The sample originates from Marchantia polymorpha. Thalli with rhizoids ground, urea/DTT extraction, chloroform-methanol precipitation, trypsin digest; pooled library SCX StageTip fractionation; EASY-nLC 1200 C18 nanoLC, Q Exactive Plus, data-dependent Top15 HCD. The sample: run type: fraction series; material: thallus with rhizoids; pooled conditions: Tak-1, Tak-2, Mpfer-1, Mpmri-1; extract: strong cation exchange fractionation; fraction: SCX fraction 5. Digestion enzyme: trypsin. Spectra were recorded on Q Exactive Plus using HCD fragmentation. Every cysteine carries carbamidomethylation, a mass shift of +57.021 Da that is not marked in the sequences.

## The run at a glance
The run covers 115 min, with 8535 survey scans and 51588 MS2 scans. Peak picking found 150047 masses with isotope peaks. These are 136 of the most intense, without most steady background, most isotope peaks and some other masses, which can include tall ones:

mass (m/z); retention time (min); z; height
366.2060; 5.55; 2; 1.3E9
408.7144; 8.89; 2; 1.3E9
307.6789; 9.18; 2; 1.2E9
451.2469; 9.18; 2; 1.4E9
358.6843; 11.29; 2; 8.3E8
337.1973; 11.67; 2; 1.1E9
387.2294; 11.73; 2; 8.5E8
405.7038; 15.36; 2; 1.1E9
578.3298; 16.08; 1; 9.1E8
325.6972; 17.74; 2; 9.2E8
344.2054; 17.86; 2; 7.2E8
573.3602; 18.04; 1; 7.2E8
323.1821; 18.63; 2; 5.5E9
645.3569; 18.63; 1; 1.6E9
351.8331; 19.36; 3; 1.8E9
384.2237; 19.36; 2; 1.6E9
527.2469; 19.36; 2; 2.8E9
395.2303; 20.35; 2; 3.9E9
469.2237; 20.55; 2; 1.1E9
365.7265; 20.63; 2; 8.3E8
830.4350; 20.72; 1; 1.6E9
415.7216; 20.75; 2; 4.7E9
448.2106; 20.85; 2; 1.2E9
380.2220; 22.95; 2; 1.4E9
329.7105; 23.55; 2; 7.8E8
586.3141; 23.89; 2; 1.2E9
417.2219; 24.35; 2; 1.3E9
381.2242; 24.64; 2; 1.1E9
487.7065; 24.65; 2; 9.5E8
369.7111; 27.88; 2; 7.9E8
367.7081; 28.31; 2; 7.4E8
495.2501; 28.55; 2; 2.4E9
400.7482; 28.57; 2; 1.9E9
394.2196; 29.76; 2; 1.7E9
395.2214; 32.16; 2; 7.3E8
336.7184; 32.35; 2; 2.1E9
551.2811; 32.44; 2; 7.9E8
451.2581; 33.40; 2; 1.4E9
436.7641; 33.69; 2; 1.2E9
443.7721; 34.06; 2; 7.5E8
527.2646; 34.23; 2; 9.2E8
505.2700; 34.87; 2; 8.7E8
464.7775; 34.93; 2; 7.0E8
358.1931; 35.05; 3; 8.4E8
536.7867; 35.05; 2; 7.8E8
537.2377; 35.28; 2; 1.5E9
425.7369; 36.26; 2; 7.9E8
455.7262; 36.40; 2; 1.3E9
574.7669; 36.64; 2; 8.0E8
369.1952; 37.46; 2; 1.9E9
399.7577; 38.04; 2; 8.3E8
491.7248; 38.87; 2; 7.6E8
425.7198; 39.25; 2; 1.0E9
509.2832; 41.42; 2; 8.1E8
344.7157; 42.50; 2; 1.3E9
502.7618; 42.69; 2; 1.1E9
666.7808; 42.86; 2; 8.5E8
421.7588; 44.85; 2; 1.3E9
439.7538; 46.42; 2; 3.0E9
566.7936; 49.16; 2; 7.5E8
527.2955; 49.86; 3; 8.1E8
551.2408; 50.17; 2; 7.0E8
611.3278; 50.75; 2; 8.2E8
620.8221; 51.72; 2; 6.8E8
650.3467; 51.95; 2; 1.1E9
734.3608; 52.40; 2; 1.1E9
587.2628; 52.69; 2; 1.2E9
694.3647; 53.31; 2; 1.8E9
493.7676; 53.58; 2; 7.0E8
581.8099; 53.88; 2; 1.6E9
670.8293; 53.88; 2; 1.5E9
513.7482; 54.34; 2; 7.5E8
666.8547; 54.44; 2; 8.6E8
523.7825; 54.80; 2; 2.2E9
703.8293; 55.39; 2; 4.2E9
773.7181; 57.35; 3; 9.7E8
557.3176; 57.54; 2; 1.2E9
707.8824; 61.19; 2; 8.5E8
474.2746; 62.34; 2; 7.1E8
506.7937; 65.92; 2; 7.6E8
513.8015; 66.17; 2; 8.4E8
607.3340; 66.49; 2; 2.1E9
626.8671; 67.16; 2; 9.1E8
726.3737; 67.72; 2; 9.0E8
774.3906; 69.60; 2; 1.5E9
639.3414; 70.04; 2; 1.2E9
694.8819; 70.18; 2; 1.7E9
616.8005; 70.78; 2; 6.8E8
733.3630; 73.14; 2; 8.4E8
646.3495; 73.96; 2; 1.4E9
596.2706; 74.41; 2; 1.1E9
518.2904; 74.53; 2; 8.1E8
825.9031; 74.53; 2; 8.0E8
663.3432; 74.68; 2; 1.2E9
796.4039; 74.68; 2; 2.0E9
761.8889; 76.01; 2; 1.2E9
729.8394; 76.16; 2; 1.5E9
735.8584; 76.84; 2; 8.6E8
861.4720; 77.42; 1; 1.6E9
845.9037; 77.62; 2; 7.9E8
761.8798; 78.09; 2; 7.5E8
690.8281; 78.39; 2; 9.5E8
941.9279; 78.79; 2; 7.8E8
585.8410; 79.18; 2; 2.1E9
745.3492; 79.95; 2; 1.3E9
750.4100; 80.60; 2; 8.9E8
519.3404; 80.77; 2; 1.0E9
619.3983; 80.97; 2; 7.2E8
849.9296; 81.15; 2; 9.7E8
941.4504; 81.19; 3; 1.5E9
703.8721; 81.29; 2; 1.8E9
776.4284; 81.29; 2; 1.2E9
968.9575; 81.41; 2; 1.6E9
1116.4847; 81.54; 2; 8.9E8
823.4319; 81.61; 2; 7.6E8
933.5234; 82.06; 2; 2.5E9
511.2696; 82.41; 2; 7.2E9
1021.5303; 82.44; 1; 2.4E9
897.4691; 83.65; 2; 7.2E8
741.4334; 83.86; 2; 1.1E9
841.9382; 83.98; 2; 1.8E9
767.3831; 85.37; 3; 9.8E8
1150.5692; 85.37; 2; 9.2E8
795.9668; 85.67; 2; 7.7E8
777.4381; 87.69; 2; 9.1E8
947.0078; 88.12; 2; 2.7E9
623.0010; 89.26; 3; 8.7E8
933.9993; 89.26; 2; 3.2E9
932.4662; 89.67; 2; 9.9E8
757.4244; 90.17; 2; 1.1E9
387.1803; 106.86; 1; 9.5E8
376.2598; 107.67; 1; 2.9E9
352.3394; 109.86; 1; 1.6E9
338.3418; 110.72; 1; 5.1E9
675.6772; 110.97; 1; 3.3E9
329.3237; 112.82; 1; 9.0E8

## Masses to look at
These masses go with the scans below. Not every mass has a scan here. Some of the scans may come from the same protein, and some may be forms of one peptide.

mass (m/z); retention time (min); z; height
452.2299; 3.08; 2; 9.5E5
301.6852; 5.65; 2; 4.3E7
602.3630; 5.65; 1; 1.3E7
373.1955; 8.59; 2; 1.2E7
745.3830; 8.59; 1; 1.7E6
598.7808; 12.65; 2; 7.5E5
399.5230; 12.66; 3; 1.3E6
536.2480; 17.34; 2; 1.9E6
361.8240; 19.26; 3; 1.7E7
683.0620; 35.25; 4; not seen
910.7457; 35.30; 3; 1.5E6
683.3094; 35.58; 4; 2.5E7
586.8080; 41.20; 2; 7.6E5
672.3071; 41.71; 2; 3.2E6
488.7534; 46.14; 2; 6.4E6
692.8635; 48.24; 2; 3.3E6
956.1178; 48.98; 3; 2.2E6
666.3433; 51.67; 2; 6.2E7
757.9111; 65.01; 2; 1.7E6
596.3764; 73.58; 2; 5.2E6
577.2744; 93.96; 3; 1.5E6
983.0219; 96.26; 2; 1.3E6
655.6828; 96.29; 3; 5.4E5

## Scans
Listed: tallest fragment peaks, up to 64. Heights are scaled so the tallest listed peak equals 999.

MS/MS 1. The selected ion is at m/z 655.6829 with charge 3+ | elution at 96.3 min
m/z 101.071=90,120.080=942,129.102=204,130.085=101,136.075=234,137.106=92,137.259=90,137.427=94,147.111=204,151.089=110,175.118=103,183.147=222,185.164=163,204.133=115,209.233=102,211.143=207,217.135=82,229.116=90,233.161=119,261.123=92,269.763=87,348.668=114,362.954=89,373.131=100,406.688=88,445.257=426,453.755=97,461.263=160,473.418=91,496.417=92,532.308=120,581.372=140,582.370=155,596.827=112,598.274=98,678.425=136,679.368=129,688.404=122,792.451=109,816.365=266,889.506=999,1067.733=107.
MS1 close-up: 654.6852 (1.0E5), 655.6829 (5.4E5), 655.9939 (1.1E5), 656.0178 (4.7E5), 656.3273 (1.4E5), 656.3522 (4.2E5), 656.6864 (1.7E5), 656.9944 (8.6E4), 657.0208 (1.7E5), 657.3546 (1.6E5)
Labelled peaks: 147.111 is y1+ +K; 461.263 is y5+; 532.308 is y6+ +A; 679.368 is y7+ +F; 792.451 is y8+ +L; 889.506 is y9+ +P; 445.257 is y9++; 229.116 is b2+ +LD; 816.365 is b9+; 129.102 is y1-H2O+; 130.085 is y1-NH3+; 183.147 is int LP-CO; 211.143 is int LP; 373.131 is int DDAA; 120.080 is imm F
Possible identities:
1) LDDAATSAAFLPLFAGVASK (prob. 90%)
From: Mannosylglycerate hydrolase MGH1-like glycoside hydrolase domain-containing protein (AXG93_942s1110, A0A176WB93)

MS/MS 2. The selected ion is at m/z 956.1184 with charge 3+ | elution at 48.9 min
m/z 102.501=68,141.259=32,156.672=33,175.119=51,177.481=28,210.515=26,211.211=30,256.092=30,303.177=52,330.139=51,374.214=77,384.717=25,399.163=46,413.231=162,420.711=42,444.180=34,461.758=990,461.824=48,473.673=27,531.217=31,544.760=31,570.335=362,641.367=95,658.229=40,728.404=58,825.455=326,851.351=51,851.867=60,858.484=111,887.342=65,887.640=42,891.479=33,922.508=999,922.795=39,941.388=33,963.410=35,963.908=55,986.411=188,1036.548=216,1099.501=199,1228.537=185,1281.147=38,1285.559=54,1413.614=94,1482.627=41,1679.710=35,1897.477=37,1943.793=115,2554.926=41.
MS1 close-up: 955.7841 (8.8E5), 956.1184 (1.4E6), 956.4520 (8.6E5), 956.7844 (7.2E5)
Labelled peaks: 175.119 is y1+ +R; 303.177 is y2+ +Q; 374.214 is y3+ +A; 570.335 is y5+ +PV; 641.367 is y6+ +A; 728.404 is y7+ +S; 825.455 is y8+ +P; 413.231 is y8++; 922.508 is y9+ +P; 461.758 is y9++; 1036.548 is y10+ +N; 887.342 is b9+; 444.180 is b9++; 986.411 is b10+ +V; 1099.501 is b11+ +L; 1228.537 is b12+ +E; 1285.559 is b13+ +G; 1413.614 is b14+ +Q; 256.092 is b3-H2O+; 1482.627 is b15-H2O+; 963.410 is b19-H2O++; 963.908 is b19-NH3++; 330.139 is int QSN; 399.163 is int SSSH
Possible identities:
1) DSATSSSHNVLEGQSNSQNPPSAPVAQR as its M+1 isotope (prob. 95%)
From: Virilizer N-terminal domain-containing protein (AXG93_2018s1290, A0A176WF42)

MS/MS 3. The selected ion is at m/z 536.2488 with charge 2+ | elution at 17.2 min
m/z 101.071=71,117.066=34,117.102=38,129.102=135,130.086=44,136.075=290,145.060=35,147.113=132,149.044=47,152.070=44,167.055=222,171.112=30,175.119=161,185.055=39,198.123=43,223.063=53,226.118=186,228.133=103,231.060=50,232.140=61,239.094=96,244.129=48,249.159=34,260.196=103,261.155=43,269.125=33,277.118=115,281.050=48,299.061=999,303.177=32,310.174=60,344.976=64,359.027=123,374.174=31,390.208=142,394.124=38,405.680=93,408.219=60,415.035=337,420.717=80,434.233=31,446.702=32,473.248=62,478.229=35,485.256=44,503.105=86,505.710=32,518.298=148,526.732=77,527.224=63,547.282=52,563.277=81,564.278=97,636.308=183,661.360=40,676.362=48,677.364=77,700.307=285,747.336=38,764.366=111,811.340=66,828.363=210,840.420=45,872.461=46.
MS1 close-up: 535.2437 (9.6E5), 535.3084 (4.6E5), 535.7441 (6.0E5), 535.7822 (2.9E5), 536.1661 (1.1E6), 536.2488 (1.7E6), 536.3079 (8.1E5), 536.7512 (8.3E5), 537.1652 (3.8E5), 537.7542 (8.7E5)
Labelled peaks: 175.119 is y1+ +R; 232.140 is y2+ +G; 303.177 is y3+ +A; 390.208 is y4+ +S; 269.125 is y5++ +M(+15.99); 700.307 is y6+ +Y; 828.363 is y7+ +Q; 145.060 is b2+ +GS; 244.129 is b3+ +V; 473.248 is y5-CH4SO+; 636.308 is y6-CH4SO+; 764.366 is y7-CH4SO+; 811.340 is y7-NH3+; 405.680 is y7-H2O++; 226.118 is b3-H2O+; 117.066 is a2+; 478.229 is int SVQY; 101.071 is imm Q; 136.075 is imm Y
Possible identities:
1) GSVQYM(+15.99)SAGR (prob. 99%)
From: Pirin N-terminal domain-containing protein (AXG93_2817s1390, A0A176W2P0)

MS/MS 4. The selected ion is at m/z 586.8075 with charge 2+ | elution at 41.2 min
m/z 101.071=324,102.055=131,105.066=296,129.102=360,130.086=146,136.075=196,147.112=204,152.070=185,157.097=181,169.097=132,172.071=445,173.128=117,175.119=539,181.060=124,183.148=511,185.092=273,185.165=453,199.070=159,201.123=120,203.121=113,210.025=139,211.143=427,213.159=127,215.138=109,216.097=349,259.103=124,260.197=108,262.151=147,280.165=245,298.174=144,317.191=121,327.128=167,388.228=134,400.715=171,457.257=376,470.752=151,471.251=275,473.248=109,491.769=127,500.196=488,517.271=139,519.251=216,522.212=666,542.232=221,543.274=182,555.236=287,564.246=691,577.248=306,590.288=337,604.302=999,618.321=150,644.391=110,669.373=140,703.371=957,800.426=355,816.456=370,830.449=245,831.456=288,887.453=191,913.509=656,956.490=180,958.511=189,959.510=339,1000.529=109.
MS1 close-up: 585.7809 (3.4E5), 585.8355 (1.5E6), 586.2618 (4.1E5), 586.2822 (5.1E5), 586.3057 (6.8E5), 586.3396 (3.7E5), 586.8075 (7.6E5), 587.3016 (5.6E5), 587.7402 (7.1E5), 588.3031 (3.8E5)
Labelled peaks: 175.119 is y1+ +R; 388.228 is y3+ +VN; 517.271 is y4+ +E; 604.302 is y5+ +S; 703.371 is y6+ +V; 816.456 is y7+ +L; 913.509 is y8+ +P; 457.257 is y8++; 1000.529 is y9+ +S; 172.071 is b2+ +GN; 259.103 is b3+ +S; 491.769 is y9-H2O++; 280.165 is int SPL-H2O; 298.174 is int SPL; 102.055 is imm E
Possible identities:
1) GNSPLVSEVNR as its M+1 isotope (prob. 99%)
From: Virilizer N-terminal domain-containing protein (AXG93_2018s1290, A0A176WF42)

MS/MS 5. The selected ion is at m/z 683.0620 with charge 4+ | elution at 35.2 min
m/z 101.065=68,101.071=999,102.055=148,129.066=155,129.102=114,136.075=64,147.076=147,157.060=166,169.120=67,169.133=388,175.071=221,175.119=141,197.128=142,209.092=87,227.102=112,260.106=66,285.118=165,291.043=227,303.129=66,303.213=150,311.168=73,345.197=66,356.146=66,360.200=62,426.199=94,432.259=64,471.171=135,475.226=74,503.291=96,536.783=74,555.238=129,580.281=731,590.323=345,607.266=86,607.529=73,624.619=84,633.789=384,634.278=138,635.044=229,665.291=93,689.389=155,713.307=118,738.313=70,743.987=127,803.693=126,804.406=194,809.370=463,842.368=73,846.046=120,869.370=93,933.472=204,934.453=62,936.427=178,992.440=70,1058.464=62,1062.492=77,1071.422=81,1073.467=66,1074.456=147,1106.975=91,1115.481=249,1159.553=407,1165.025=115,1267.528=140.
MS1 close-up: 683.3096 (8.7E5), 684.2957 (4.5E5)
Labelled peaks: 175.119 is y1+ +R; 303.213 is y2+ +K; 432.259 is y3+ +E; 503.291 is y4+ +A; 590.323 is y5+ +S; 689.389 is y6+ +V; 345.197 is y6++; 804.406 is y7+ +D; 933.472 is y8+ +E; 1062.492 is y9+ +E; 1159.553 is y10+ +P; 580.281 is y10++; 936.427 is y16++; 624.619 is y16+++; 1058.464 is y18++ +DE; 1115.481 is y19++ +N; 743.987 is y19+++; 1165.025 is y20++ +V; 809.370 is y21+++ +P; 175.071 is b2+ +SS; 303.129 is b3+ +Q; 992.440 is y17-NH3++; 1106.975 is y19-NH3++; 157.060 is b2-H2O+; 285.118 is b3-H2O+; 147.076 is a2+; 169.133 is int PV-CO; 197.128 is int PV; 209.092 is int EP-H2O; 227.102 is int EP; 311.168 is int PVN; 356.146 is int EPE; 426.199 is int PVND; 471.171 is int PEED; 555.238 is int PVNDE; 713.307 is int PKDENE; 101.071 is imm Q; 102.055 is imm E
Possible identities:
1) SSQPVNDEPKDENEPEEDVSAEKR as its M+1 isotope (prob. 99%)
From: RNA helicase (Mp_7g04610, A0AAF6BW51)

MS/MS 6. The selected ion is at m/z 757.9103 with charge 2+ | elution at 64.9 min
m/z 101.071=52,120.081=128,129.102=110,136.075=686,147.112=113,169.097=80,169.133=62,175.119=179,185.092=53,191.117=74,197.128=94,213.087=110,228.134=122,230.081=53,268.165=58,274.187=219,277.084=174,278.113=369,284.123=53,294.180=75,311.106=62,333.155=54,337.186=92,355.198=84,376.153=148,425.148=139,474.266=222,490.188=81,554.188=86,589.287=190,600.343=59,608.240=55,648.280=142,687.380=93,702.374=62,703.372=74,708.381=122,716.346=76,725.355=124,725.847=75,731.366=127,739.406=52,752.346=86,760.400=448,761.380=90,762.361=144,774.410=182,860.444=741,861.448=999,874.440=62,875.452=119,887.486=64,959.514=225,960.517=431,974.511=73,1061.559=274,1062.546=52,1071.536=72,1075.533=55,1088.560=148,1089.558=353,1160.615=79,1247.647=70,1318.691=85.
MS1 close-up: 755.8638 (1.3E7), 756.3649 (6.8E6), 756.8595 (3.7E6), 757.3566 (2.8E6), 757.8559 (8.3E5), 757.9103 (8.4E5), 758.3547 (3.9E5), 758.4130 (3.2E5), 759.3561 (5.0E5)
Labelled peaks: 175.119 is y1+ +R; 600.343 is y5+; 687.380 is y6+ +S; 774.410 is y7+ +S; 887.486 is y8+ +I; 974.511 is y9+ +S; 1061.559 is y10+ +S; 1160.615 is y11+ +V; 1247.647 is y12+ +S; 1318.691 is y13+ +A; 708.381 is y14++ +P; 197.128 is b2+ +VP; 268.165 is b3+ +A; 355.198 is b4+ +S; 337.186 is b4-H2O+; 169.133 is a2+
Possible identities:
1) VPASVSSISSPITNR (prob. 99%)
From: Uncharacterized protein (AXG93_1713s1100, A0A176VQZ3)
Probably co-isolated: GGYM(+15.99)EVTGLDAEVR (2+, m/z 756.86): 274.187 is y2+; 278.113 is b3+; 425.148 is b4+; 474.266 is y4+; 554.188 is b5+; 702.374 is y6+; 860.444 is y8+; 959.514 is y9+; 1088.560 is y10+

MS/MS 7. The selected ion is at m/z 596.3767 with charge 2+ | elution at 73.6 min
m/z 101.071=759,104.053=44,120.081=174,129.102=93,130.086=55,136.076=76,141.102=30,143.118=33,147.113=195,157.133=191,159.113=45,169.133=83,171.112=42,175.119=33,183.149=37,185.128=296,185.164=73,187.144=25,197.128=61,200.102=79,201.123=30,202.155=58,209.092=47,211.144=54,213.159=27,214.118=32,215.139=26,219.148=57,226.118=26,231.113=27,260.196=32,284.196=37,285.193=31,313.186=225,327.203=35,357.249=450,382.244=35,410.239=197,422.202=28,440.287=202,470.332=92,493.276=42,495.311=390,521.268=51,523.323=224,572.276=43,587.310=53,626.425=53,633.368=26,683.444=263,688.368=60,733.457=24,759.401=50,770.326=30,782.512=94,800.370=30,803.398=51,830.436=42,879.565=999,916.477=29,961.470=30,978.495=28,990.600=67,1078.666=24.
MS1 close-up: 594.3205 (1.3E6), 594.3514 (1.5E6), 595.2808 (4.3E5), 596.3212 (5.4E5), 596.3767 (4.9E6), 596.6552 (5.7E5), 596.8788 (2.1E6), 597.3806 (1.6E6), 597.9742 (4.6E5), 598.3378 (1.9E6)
Labelled peaks: 147.113 is y1+ +K; 260.196 is y2+ +I; 357.249 is y3+ +P; 470.332 is y4+ +I; 626.425 is y6+ +GV; 683.444 is y7+ +G; 782.512 is y8+ +V; 879.565 is y9+ +P; 440.287 is y9++; 1078.666 is y11+ +AQ; 185.128 is b2+ +LA; 313.186 is b3+ +Q; 410.239 is b4+ +P; 129.102 is y1-H2O+; 130.086 is y1-NH3+; 990.600 is y10-NH3+; 157.133 is a2+; 285.193 is a3+; 382.244 is a4+; 169.133 is int PV-CO; 183.149 is int IP-CO; 185.164 is int VI-CO; 197.128 is int PV; 200.102 is int AQ; 211.144 is int IP; 213.159 is int VI; 214.118 is int VGG; 226.118 is int QP; 327.203 is int GGVI; 523.323 is int PVGGVI; 101.071 is imm Q
Possible identities:
1) LAQPVGGVIPIK (prob. 99%)
From: Expansin (AXG93_3242s1440, A0A176WIU0)

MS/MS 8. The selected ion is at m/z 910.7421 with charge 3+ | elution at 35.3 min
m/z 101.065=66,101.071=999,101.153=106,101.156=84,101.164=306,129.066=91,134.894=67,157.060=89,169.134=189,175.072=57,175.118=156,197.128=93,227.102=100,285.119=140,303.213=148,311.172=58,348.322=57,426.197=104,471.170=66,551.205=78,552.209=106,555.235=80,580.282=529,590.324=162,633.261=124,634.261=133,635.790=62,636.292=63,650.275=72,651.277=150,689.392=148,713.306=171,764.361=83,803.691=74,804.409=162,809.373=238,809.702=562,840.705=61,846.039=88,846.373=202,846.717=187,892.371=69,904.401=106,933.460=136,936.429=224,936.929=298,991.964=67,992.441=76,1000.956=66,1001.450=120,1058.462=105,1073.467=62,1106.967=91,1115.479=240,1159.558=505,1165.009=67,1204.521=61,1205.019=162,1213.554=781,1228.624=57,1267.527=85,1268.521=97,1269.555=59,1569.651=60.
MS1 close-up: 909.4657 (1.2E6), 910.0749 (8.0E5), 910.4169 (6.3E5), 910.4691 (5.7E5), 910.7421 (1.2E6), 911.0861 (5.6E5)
Labelled peaks: 175.118 is y1+ +R; 303.213 is y2+ +K; 590.324 is y5+ +SAE; 689.392 is y6+ +V; 804.409 is y7+ +D; 933.460 is y8+ +E; 1159.558 is y10+ +PE; 580.282 is y10++; 936.429 is y16++; 1000.956 is y17++ +E; 1058.462 is y18++ +D; 1115.479 is y19++ +N; 1165.009 is y20++ +V; 1213.554 is y21++ +P; 175.072 is b2+ +SS; 1569.651 is b14+; 635.790 is y11-H2O++; 636.292 is y11-NH3++; 991.964 is y17-H2O++; 992.441 is y17-NH3++; 1106.967 is y19-NH3++; 157.060 is b2-H2O+; 285.119 is b3-H2O+; 1204.521 is b22-H2O++; 904.401 is p-NH3+++; 169.134 is int PV-CO; 197.128 is int PV; 227.102 is int EP; 311.172 is int PVN; 426.197 is int PVND; 471.170 is int PEED; 555.235 is int PVNDE; 713.306 is int PKDENE; 101.071 is imm Q; 936.929 is y16++ isotope; 1001.450 is y17++ isotope; 1205.019 is b22-H2O++ isotope
Possible identities:
1) SSQPVNDEPKDENEPEEDVSAEKR as its M+2 isotope (prob. 98%)
From: RNA helicase (Mp_7g04610, A0AAF6BW51)

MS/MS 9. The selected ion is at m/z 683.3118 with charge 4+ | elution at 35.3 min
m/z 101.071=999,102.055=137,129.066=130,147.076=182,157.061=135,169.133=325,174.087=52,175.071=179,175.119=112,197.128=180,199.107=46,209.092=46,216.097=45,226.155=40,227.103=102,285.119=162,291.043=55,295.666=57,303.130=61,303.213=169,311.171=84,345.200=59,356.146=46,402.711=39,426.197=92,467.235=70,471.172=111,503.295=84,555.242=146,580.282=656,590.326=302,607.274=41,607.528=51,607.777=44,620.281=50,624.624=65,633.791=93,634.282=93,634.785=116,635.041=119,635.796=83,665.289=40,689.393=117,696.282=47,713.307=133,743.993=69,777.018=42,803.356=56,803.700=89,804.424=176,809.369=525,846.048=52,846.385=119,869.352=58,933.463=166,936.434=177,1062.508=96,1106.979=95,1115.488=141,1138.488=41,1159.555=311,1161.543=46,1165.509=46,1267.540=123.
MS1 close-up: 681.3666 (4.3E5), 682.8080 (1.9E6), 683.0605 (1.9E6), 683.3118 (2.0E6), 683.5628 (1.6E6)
Labelled peaks: 175.119 is y1+ +R; 303.213 is y2+ +K; 503.295 is y4+ +AE; 590.326 is y5+ +S; 295.666 is y5++; 689.393 is y6+ +V; 345.200 is y6++; 804.424 is y7+ +D; 402.711 is y7++; 933.463 is y8+ +E; 467.235 is y8++; 1062.508 is y9+ +E; 1159.555 is y10+ +P; 580.282 is y10++; 936.434 is y16++; 624.624 is y16+++; 1115.488 is y19++ +NDE; 743.993 is y19+++; 777.018 is y20+++ +V; 809.369 is y21+++ +P; 607.274 is y21++++; 175.071 is b2+ +SS; 303.130 is b3+ +Q; 635.796 is y11-H2O++; 1106.979 is y19-NH3++; 157.061 is b2-H2O+; 285.119 is b3-H2O+; 147.076 is a2+; 169.133 is int PV-CO; 197.128 is int PV; 199.107 is int EP-CO; 209.092 is int EP-H2O; 216.097 is int SQ; 226.155 is int PK; 227.103 is int EP; 311.171 is int PVN; 356.146 is int EPE; 426.197 is int PVND; 471.172 is int PEED; 555.242 is int PVNDE; 713.307 is int PKDENE; 101.071 is imm Q; 102.055 is imm E; 607.528 is y21++++ isotope; 607.777 is y21++++ 2nd isotope
Possible identities:
1) SSQPVNDEPKDENEPEEDVSAEKR as its M+2 isotope (prob. 99%)
From: RNA helicase (Mp_7g04610, A0AAF6BW51)

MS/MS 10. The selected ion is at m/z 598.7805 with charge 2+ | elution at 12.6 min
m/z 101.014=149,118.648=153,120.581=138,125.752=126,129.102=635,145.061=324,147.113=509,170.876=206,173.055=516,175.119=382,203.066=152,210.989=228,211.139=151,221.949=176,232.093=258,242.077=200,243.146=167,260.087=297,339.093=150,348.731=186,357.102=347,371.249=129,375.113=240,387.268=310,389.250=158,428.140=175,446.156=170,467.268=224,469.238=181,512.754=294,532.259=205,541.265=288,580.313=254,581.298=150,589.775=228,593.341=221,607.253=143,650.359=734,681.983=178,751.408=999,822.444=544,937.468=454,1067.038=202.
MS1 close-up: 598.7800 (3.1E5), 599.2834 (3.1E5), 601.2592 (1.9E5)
Labelled peaks: 147.113 is y1+ +K; 389.250 is y3+ +NK; 593.341 is y5+ +GF; 650.359 is y6+ +G; 751.408 is y7+ +T; 822.444 is y8+ +A; 937.468 is y9+ +D; 469.238 is y9++; 512.754 is y10++ +S; 541.265 is y11++ +G; 173.055 is b2+ +DG; 260.087 is b3+ +S; 375.113 is b4+ +D; 446.156 is b5+ +A; 129.102 is y1-H2O+; 532.259 is y11-H2O++; 242.077 is b3-H2O+; 357.102 is b4-H2O+; 428.140 is b5-H2O+; 145.061 is a2+; 232.093 is a3+; 589.775 is p-H2O++; 203.066 is int SD; 243.146 is int NK
Possible identities:
1) DGSDATGGFNKK (prob. 99%)
From: RNA helicase (Mp_7g04610, A0AAF6BW51)

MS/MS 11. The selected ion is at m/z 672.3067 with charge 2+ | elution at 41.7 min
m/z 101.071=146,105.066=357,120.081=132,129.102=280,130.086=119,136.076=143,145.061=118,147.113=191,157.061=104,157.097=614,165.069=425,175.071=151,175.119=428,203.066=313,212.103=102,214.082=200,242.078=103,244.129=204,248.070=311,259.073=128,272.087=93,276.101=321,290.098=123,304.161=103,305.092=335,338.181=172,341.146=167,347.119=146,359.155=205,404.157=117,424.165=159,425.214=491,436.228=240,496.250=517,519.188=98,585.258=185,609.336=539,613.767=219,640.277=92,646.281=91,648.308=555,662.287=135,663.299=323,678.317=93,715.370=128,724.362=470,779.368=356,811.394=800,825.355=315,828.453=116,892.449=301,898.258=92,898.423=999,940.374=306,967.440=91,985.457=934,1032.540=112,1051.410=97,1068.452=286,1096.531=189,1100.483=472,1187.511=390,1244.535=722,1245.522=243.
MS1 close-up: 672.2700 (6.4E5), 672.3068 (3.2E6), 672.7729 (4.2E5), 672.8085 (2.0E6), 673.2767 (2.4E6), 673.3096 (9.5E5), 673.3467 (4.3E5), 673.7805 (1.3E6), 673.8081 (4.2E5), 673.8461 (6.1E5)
Labelled peaks: 175.119 is y1+ +R; 338.181 is y2+ +Y; 425.214 is y3+ +S; 496.250 is y4+ +A; 609.336 is y5+ +L; 724.362 is y6+ +D; 811.394 is y7+ +S; 898.423 is y8+ +S; 985.457 is y9+ +S; 1100.483 is y10+ +D; 1187.511 is y11+ +S; 1244.535 is y12+ +G; 157.097 is b2+ +VG; 244.129 is b3+ +S; 359.155 is b4+ +D; 967.440 is y9-H2O+; 585.258 is y11-H2O++; 613.767 is y12-H2O++; 341.146 is b4-H2O+; 129.102 is a2+; 663.299 is p-H2O++; 145.061 is int GS; 157.061 is int SS-H2O; 175.071 is int SS; 203.066 is int SD; 272.087 is int SDS-H2O; 290.098 is int SDS; 347.119 is int GSDS; 136.076 is imm Y
Possible identities:
1) VGSDSSSDLASYR (prob. 99%)
From: Uncharacterized protein (AXG93_1713s1100, A0A176VQZ3)

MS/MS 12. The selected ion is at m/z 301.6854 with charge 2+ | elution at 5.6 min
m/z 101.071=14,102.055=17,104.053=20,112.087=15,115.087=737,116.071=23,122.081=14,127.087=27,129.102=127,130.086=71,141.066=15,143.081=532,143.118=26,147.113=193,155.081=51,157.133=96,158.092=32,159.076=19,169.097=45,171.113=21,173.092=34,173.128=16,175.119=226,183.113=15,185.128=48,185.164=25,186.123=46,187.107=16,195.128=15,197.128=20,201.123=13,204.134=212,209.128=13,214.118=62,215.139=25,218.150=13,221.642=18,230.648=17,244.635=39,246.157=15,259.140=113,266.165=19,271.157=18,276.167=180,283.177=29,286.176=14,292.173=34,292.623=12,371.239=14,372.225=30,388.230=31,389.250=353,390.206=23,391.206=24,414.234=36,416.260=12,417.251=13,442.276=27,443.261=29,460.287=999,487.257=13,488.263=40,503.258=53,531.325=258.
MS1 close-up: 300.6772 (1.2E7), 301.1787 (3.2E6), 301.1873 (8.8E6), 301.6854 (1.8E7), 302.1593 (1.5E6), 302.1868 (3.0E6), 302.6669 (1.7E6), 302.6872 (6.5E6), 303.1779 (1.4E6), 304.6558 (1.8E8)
Labelled peaks: 147.113 is y1+ +K; 204.134 is y2+ +G; 389.250 is y4+ +GK; 195.128 is y4++; 460.287 is y5+ +A; 230.648 is y5++; 531.325 is y6+ +A; 266.165 is y6++; 143.081 is b2+ +AA; 214.118 is b3+ +A; 129.102 is y1-H2O+; 130.086 is y1-NH3+; 187.107 is y2-NH3+; 371.239 is y4-H2O+; 372.225 is y4-NH3+; 443.261 is y5-NH3+; 115.087 is a2+; 186.123 is a3+
Possible identities:
1) AAAGKGK (prob. 85%)
From: Uncharacterized protein (AXG93_3911s1410, A0A176W340)

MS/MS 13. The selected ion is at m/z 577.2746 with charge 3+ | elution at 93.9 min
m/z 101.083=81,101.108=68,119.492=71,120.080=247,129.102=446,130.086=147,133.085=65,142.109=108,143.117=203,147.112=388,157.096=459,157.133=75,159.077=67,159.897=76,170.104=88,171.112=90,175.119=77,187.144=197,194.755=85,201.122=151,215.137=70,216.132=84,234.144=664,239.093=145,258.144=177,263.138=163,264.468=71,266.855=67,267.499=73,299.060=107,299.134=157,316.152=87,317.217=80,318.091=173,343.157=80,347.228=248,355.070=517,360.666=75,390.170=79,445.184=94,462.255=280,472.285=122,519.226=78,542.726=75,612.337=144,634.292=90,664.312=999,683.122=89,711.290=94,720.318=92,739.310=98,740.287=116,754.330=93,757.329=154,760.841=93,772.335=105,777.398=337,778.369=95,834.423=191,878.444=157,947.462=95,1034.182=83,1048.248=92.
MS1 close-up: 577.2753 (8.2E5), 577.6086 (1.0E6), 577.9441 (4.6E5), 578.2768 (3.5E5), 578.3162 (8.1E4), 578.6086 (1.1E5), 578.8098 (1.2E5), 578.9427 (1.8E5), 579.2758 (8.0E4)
Labelled peaks: no assignments
Possible identities: no reliable match

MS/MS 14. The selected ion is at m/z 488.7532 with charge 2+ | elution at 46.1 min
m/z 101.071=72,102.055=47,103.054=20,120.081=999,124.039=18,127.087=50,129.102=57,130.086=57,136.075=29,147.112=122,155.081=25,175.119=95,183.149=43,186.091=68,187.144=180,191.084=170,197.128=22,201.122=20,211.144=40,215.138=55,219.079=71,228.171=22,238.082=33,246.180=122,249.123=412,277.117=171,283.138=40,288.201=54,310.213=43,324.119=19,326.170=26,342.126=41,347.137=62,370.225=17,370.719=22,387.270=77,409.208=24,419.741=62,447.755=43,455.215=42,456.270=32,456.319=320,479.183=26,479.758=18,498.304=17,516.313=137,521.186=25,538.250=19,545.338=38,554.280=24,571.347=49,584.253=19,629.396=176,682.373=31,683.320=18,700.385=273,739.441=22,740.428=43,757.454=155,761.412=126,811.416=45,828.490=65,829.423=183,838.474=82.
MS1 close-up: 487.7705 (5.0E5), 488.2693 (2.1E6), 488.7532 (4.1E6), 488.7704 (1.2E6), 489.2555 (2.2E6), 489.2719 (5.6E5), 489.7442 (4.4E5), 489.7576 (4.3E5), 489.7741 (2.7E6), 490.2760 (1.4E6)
Labelled peaks: 147.112 is y1+ +K; 246.180 is y2+ +V; 456.319 is y4+ +PI; 571.347 is y5+ +D; 700.385 is y6+ +E; 829.423 is y7+ +E; 277.117 is b2+ +FE; 521.186 is b4+ +ED; 129.102 is y1-H2O+; 130.086 is y1-NH3+; 228.171 is y2-H2O+; 682.373 is y6-H2O+; 811.416 is y7-H2O+; 249.123 is a2+; 183.149 is int PI-CO; 211.144 is int PI; 310.213 is int PIV; 324.119 is int EDP-H2O; 326.170 is int DPI; 342.126 is int EDP; 455.215 is int EDPI; 102.055 is imm E; 120.081 is imm F
Possible identities:
1) FEEDPIVK (prob. 99%)
From: Uncharacterized protein (Mp_5g08870, A0AAF6BGE6)

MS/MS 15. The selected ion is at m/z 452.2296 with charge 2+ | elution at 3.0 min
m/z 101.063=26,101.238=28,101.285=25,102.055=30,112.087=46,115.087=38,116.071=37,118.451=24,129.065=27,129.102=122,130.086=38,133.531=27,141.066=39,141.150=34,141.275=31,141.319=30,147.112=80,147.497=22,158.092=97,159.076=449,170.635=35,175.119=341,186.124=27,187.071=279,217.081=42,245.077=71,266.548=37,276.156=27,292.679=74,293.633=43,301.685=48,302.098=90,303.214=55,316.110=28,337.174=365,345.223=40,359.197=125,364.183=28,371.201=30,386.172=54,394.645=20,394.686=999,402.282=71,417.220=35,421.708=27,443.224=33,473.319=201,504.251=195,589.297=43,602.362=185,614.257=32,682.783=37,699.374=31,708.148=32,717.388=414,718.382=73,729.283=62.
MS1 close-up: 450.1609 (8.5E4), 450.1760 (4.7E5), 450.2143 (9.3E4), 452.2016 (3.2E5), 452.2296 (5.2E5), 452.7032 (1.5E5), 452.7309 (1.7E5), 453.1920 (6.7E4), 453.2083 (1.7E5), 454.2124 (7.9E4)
Labelled peaks: 147.112 is y1+ +K; 303.214 is y2+ +R; 402.282 is y3+ +V; 473.319 is y4+ +A; 602.362 is y5+ +E; 301.685 is y5++; 717.388 is y6+ +D; 359.197 is y6++; 187.071 is b2+ +DA; 302.098 is b3+ +D; 129.102 is y1-H2O+; 130.086 is y1-NH3+; 292.679 is y5-H2O++; 699.374 is y6-H2O+; 159.076 is a2+; 443.224 is p-H2O++; 102.055 is imm E; 112.087 is imm R-NH3
Possible identities:
1) DADEAVRK (prob. 99%)
From: Uncharacterized protein (AXG93_1713s1100, A0A176VQZ3)

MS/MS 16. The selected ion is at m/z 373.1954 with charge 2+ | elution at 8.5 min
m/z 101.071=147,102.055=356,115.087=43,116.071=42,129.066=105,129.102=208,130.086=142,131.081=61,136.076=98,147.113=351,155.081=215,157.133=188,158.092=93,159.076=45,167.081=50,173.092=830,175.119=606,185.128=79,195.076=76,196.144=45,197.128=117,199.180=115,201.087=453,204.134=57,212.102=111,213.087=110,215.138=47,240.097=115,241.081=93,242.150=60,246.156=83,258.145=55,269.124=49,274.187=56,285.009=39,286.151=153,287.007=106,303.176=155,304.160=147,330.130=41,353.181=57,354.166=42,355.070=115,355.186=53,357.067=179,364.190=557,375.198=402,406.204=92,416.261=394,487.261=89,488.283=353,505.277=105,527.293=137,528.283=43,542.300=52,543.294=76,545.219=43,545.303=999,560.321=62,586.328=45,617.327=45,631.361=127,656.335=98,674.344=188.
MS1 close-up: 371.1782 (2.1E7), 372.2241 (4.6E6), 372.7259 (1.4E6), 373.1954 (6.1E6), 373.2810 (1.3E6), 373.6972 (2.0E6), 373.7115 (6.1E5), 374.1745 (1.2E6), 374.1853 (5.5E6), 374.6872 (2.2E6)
Labelled peaks: 175.119 is y1+ +R; 246.156 is y2+ +A; 303.176 is y3+ +G; 416.261 is y4+ +L; 545.303 is y5+ +E; 674.344 is y6+ +E; 201.087 is b2+ +AE; 330.130 is b3+ +E; 158.092 is y1-NH3+; 286.151 is y3-NH3+; 527.293 is y5-H2O+; 656.335 is y6-H2O+; 173.092 is a2+; 364.190 is p-H2O++; 101.071 is int GA-CO; 129.066 is int GA; 242.150 is int LGA; 102.055 is imm E
Possible identities:
1) AEELGAR (prob. 95%)
From: Peptidase A1 domain-containing protein (AXG93_3810s1300, A0A176VCM8)

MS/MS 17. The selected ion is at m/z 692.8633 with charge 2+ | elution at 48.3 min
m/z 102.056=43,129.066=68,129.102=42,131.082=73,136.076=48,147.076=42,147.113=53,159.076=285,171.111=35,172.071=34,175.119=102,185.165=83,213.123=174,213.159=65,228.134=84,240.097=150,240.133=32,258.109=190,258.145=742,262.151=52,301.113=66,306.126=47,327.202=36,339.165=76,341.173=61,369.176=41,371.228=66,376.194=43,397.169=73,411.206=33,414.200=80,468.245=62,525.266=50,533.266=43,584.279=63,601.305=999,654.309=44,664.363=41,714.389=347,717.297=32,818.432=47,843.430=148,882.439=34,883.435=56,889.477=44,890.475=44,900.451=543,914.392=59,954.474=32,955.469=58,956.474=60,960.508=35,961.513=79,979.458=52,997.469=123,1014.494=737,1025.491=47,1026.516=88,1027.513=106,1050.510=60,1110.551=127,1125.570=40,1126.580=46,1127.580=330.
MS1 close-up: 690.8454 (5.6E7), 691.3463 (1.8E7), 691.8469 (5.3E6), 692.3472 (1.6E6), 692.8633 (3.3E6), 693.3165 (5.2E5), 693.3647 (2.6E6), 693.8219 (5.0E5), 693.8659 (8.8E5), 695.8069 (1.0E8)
Labelled peaks: 175.119 is y1+ +R; 262.151 is y2+ +S; 376.194 is y3+ +N; 601.305 is y5+ +PQ; 714.389 is y6+ +L; 843.430 is y7+ +E; 900.451 is y8+ +G; 1014.494 is y9+ +N; 1127.580 is y10+ +L; 159.076 is b2+ +SA; 258.145 is b3+ +V; 371.228 is b4+ +L; 584.279 is y5-NH3+; 882.439 is y8-H2O+; 997.469 is y9-NH3+; 1110.551 is y10-NH3+; 240.133 is b3-H2O+; 468.245 is b5-NH3+; 525.266 is b6-NH3+; 654.309 is b7-NH3+; 131.082 is a2+; 171.111 is int AV; 172.071 is int NG; 185.165 is int VL-CO; 213.159 is int VL; 228.134 is int LN; 301.113 is int NGE; 327.202 is int VLN; 414.200 is int LNGE; 102.056 is imm E
Possible identities:
1) SAVLNGELPQNSR (prob. 99%)
From: RNA helicase (Mp_7g04610, A0AAF6BW51)

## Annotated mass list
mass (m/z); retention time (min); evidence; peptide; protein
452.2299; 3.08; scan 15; DADEAVRK; Uncharacterized protein (A0A176VQZ3)
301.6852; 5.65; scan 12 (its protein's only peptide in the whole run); AAAGKGK; Uncharacterized protein (A0A176W340) (rests on one peptide)
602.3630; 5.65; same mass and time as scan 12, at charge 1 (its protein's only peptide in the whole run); AAAGKGK; Uncharacterized protein (A0A176W340) (rests on one peptide)
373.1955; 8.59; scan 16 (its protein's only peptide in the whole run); AEELGAR; Peptidase A1 domain-containing protein (A0A176VCM8) (rests on one peptide)
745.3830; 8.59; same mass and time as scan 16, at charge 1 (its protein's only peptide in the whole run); AEELGAR; Peptidase A1 domain-containing protein (A0A176VCM8) (rests on one peptide)
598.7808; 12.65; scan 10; DGSDATGGFNKK; RNA helicase (A0AAF6BW51)
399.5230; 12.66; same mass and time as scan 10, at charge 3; DGSDATGGFNKK; RNA helicase (A0AAF6BW51)
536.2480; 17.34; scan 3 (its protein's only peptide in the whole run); GSVQYM(+15.99)SAGR; Pirin N-terminal domain-containing protein (A0A176W2P0) (rests on one peptide)
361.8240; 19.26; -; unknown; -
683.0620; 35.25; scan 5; SSQPVNDEPKDENEPEEDVSAEKR as its M+1 isotope; RNA helicase (A0AAF6BW51)
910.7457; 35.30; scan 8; SSQPVNDEPKDENEPEEDVSAEKR as its M+2 isotope; RNA helicase (A0AAF6BW51)
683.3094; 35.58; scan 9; SSQPVNDEPKDENEPEEDVSAEKR as its M+2 isotope; RNA helicase (A0AAF6BW51)
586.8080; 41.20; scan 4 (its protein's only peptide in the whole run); GNSPLVSEVNR as its M+1 isotope; Virilizer N-terminal domain-containing protein (A0A176WF42) (rests on one peptide)
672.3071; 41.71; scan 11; VGSDSSSDLASYR; Uncharacterized protein (A0A176VQZ3)
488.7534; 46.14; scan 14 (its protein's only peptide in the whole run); FEEDPIVK; Uncharacterized protein (A0AAF6BGE6) (rests on one peptide)
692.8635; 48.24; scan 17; SAVLNGELPQNSR; RNA helicase (A0AAF6BW51)
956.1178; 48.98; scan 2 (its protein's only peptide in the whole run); DSATSSSHNVLEGQSNSQNPPSAPVAQR as its M+1 isotope; Virilizer N-terminal domain-containing protein (A0A176WF42) (rests on one peptide)
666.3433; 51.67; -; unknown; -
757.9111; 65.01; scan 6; VPASVSSISSPITNR; Uncharacterized protein (A0A176VQZ3)
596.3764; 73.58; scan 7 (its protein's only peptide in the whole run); LAQPVGGVIPIK; Expansin (A0A176WIU0) (rests on one peptide)
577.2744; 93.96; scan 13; unknown; -
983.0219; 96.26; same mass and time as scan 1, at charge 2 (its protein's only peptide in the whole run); LDDAATSAAFLPLFAGVASK; Mannosylglycerate hydrolase MGH1-like glycoside hydrolase domain-containing protein (A0A176WB93) (rests on one peptide)
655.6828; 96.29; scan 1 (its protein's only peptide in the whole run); LDDAATSAAFLPLFAGVASK; Mannosylglycerate hydrolase MGH1-like glycoside hydrolase domain-containing protein (A0A176WB93) (rests on one peptide)

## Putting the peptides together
- Scans 2 and 4: 2 peptides of Virilizer N-terminal domain-containing protein (AXG93_2018s1290, A0A176WF42). These scans cover residues 2045-2083 of its 2544 residues.
- Scans 5, 8, 9, 10 and 17: 3 peptides of RNA helicase (Mp_7g04610, A0AAF6BW51). These scans cover residues 308-320, 343-366 and 590-601 of its 619 residues.
- Scans 6, 11 and 15: 3 peptides of Uncharacterized protein (AXG93_1713s1100, A0A176VQZ3). These scans cover residues 1088-1095, 1374-1388 and 1481-1493 of its 1536 residues.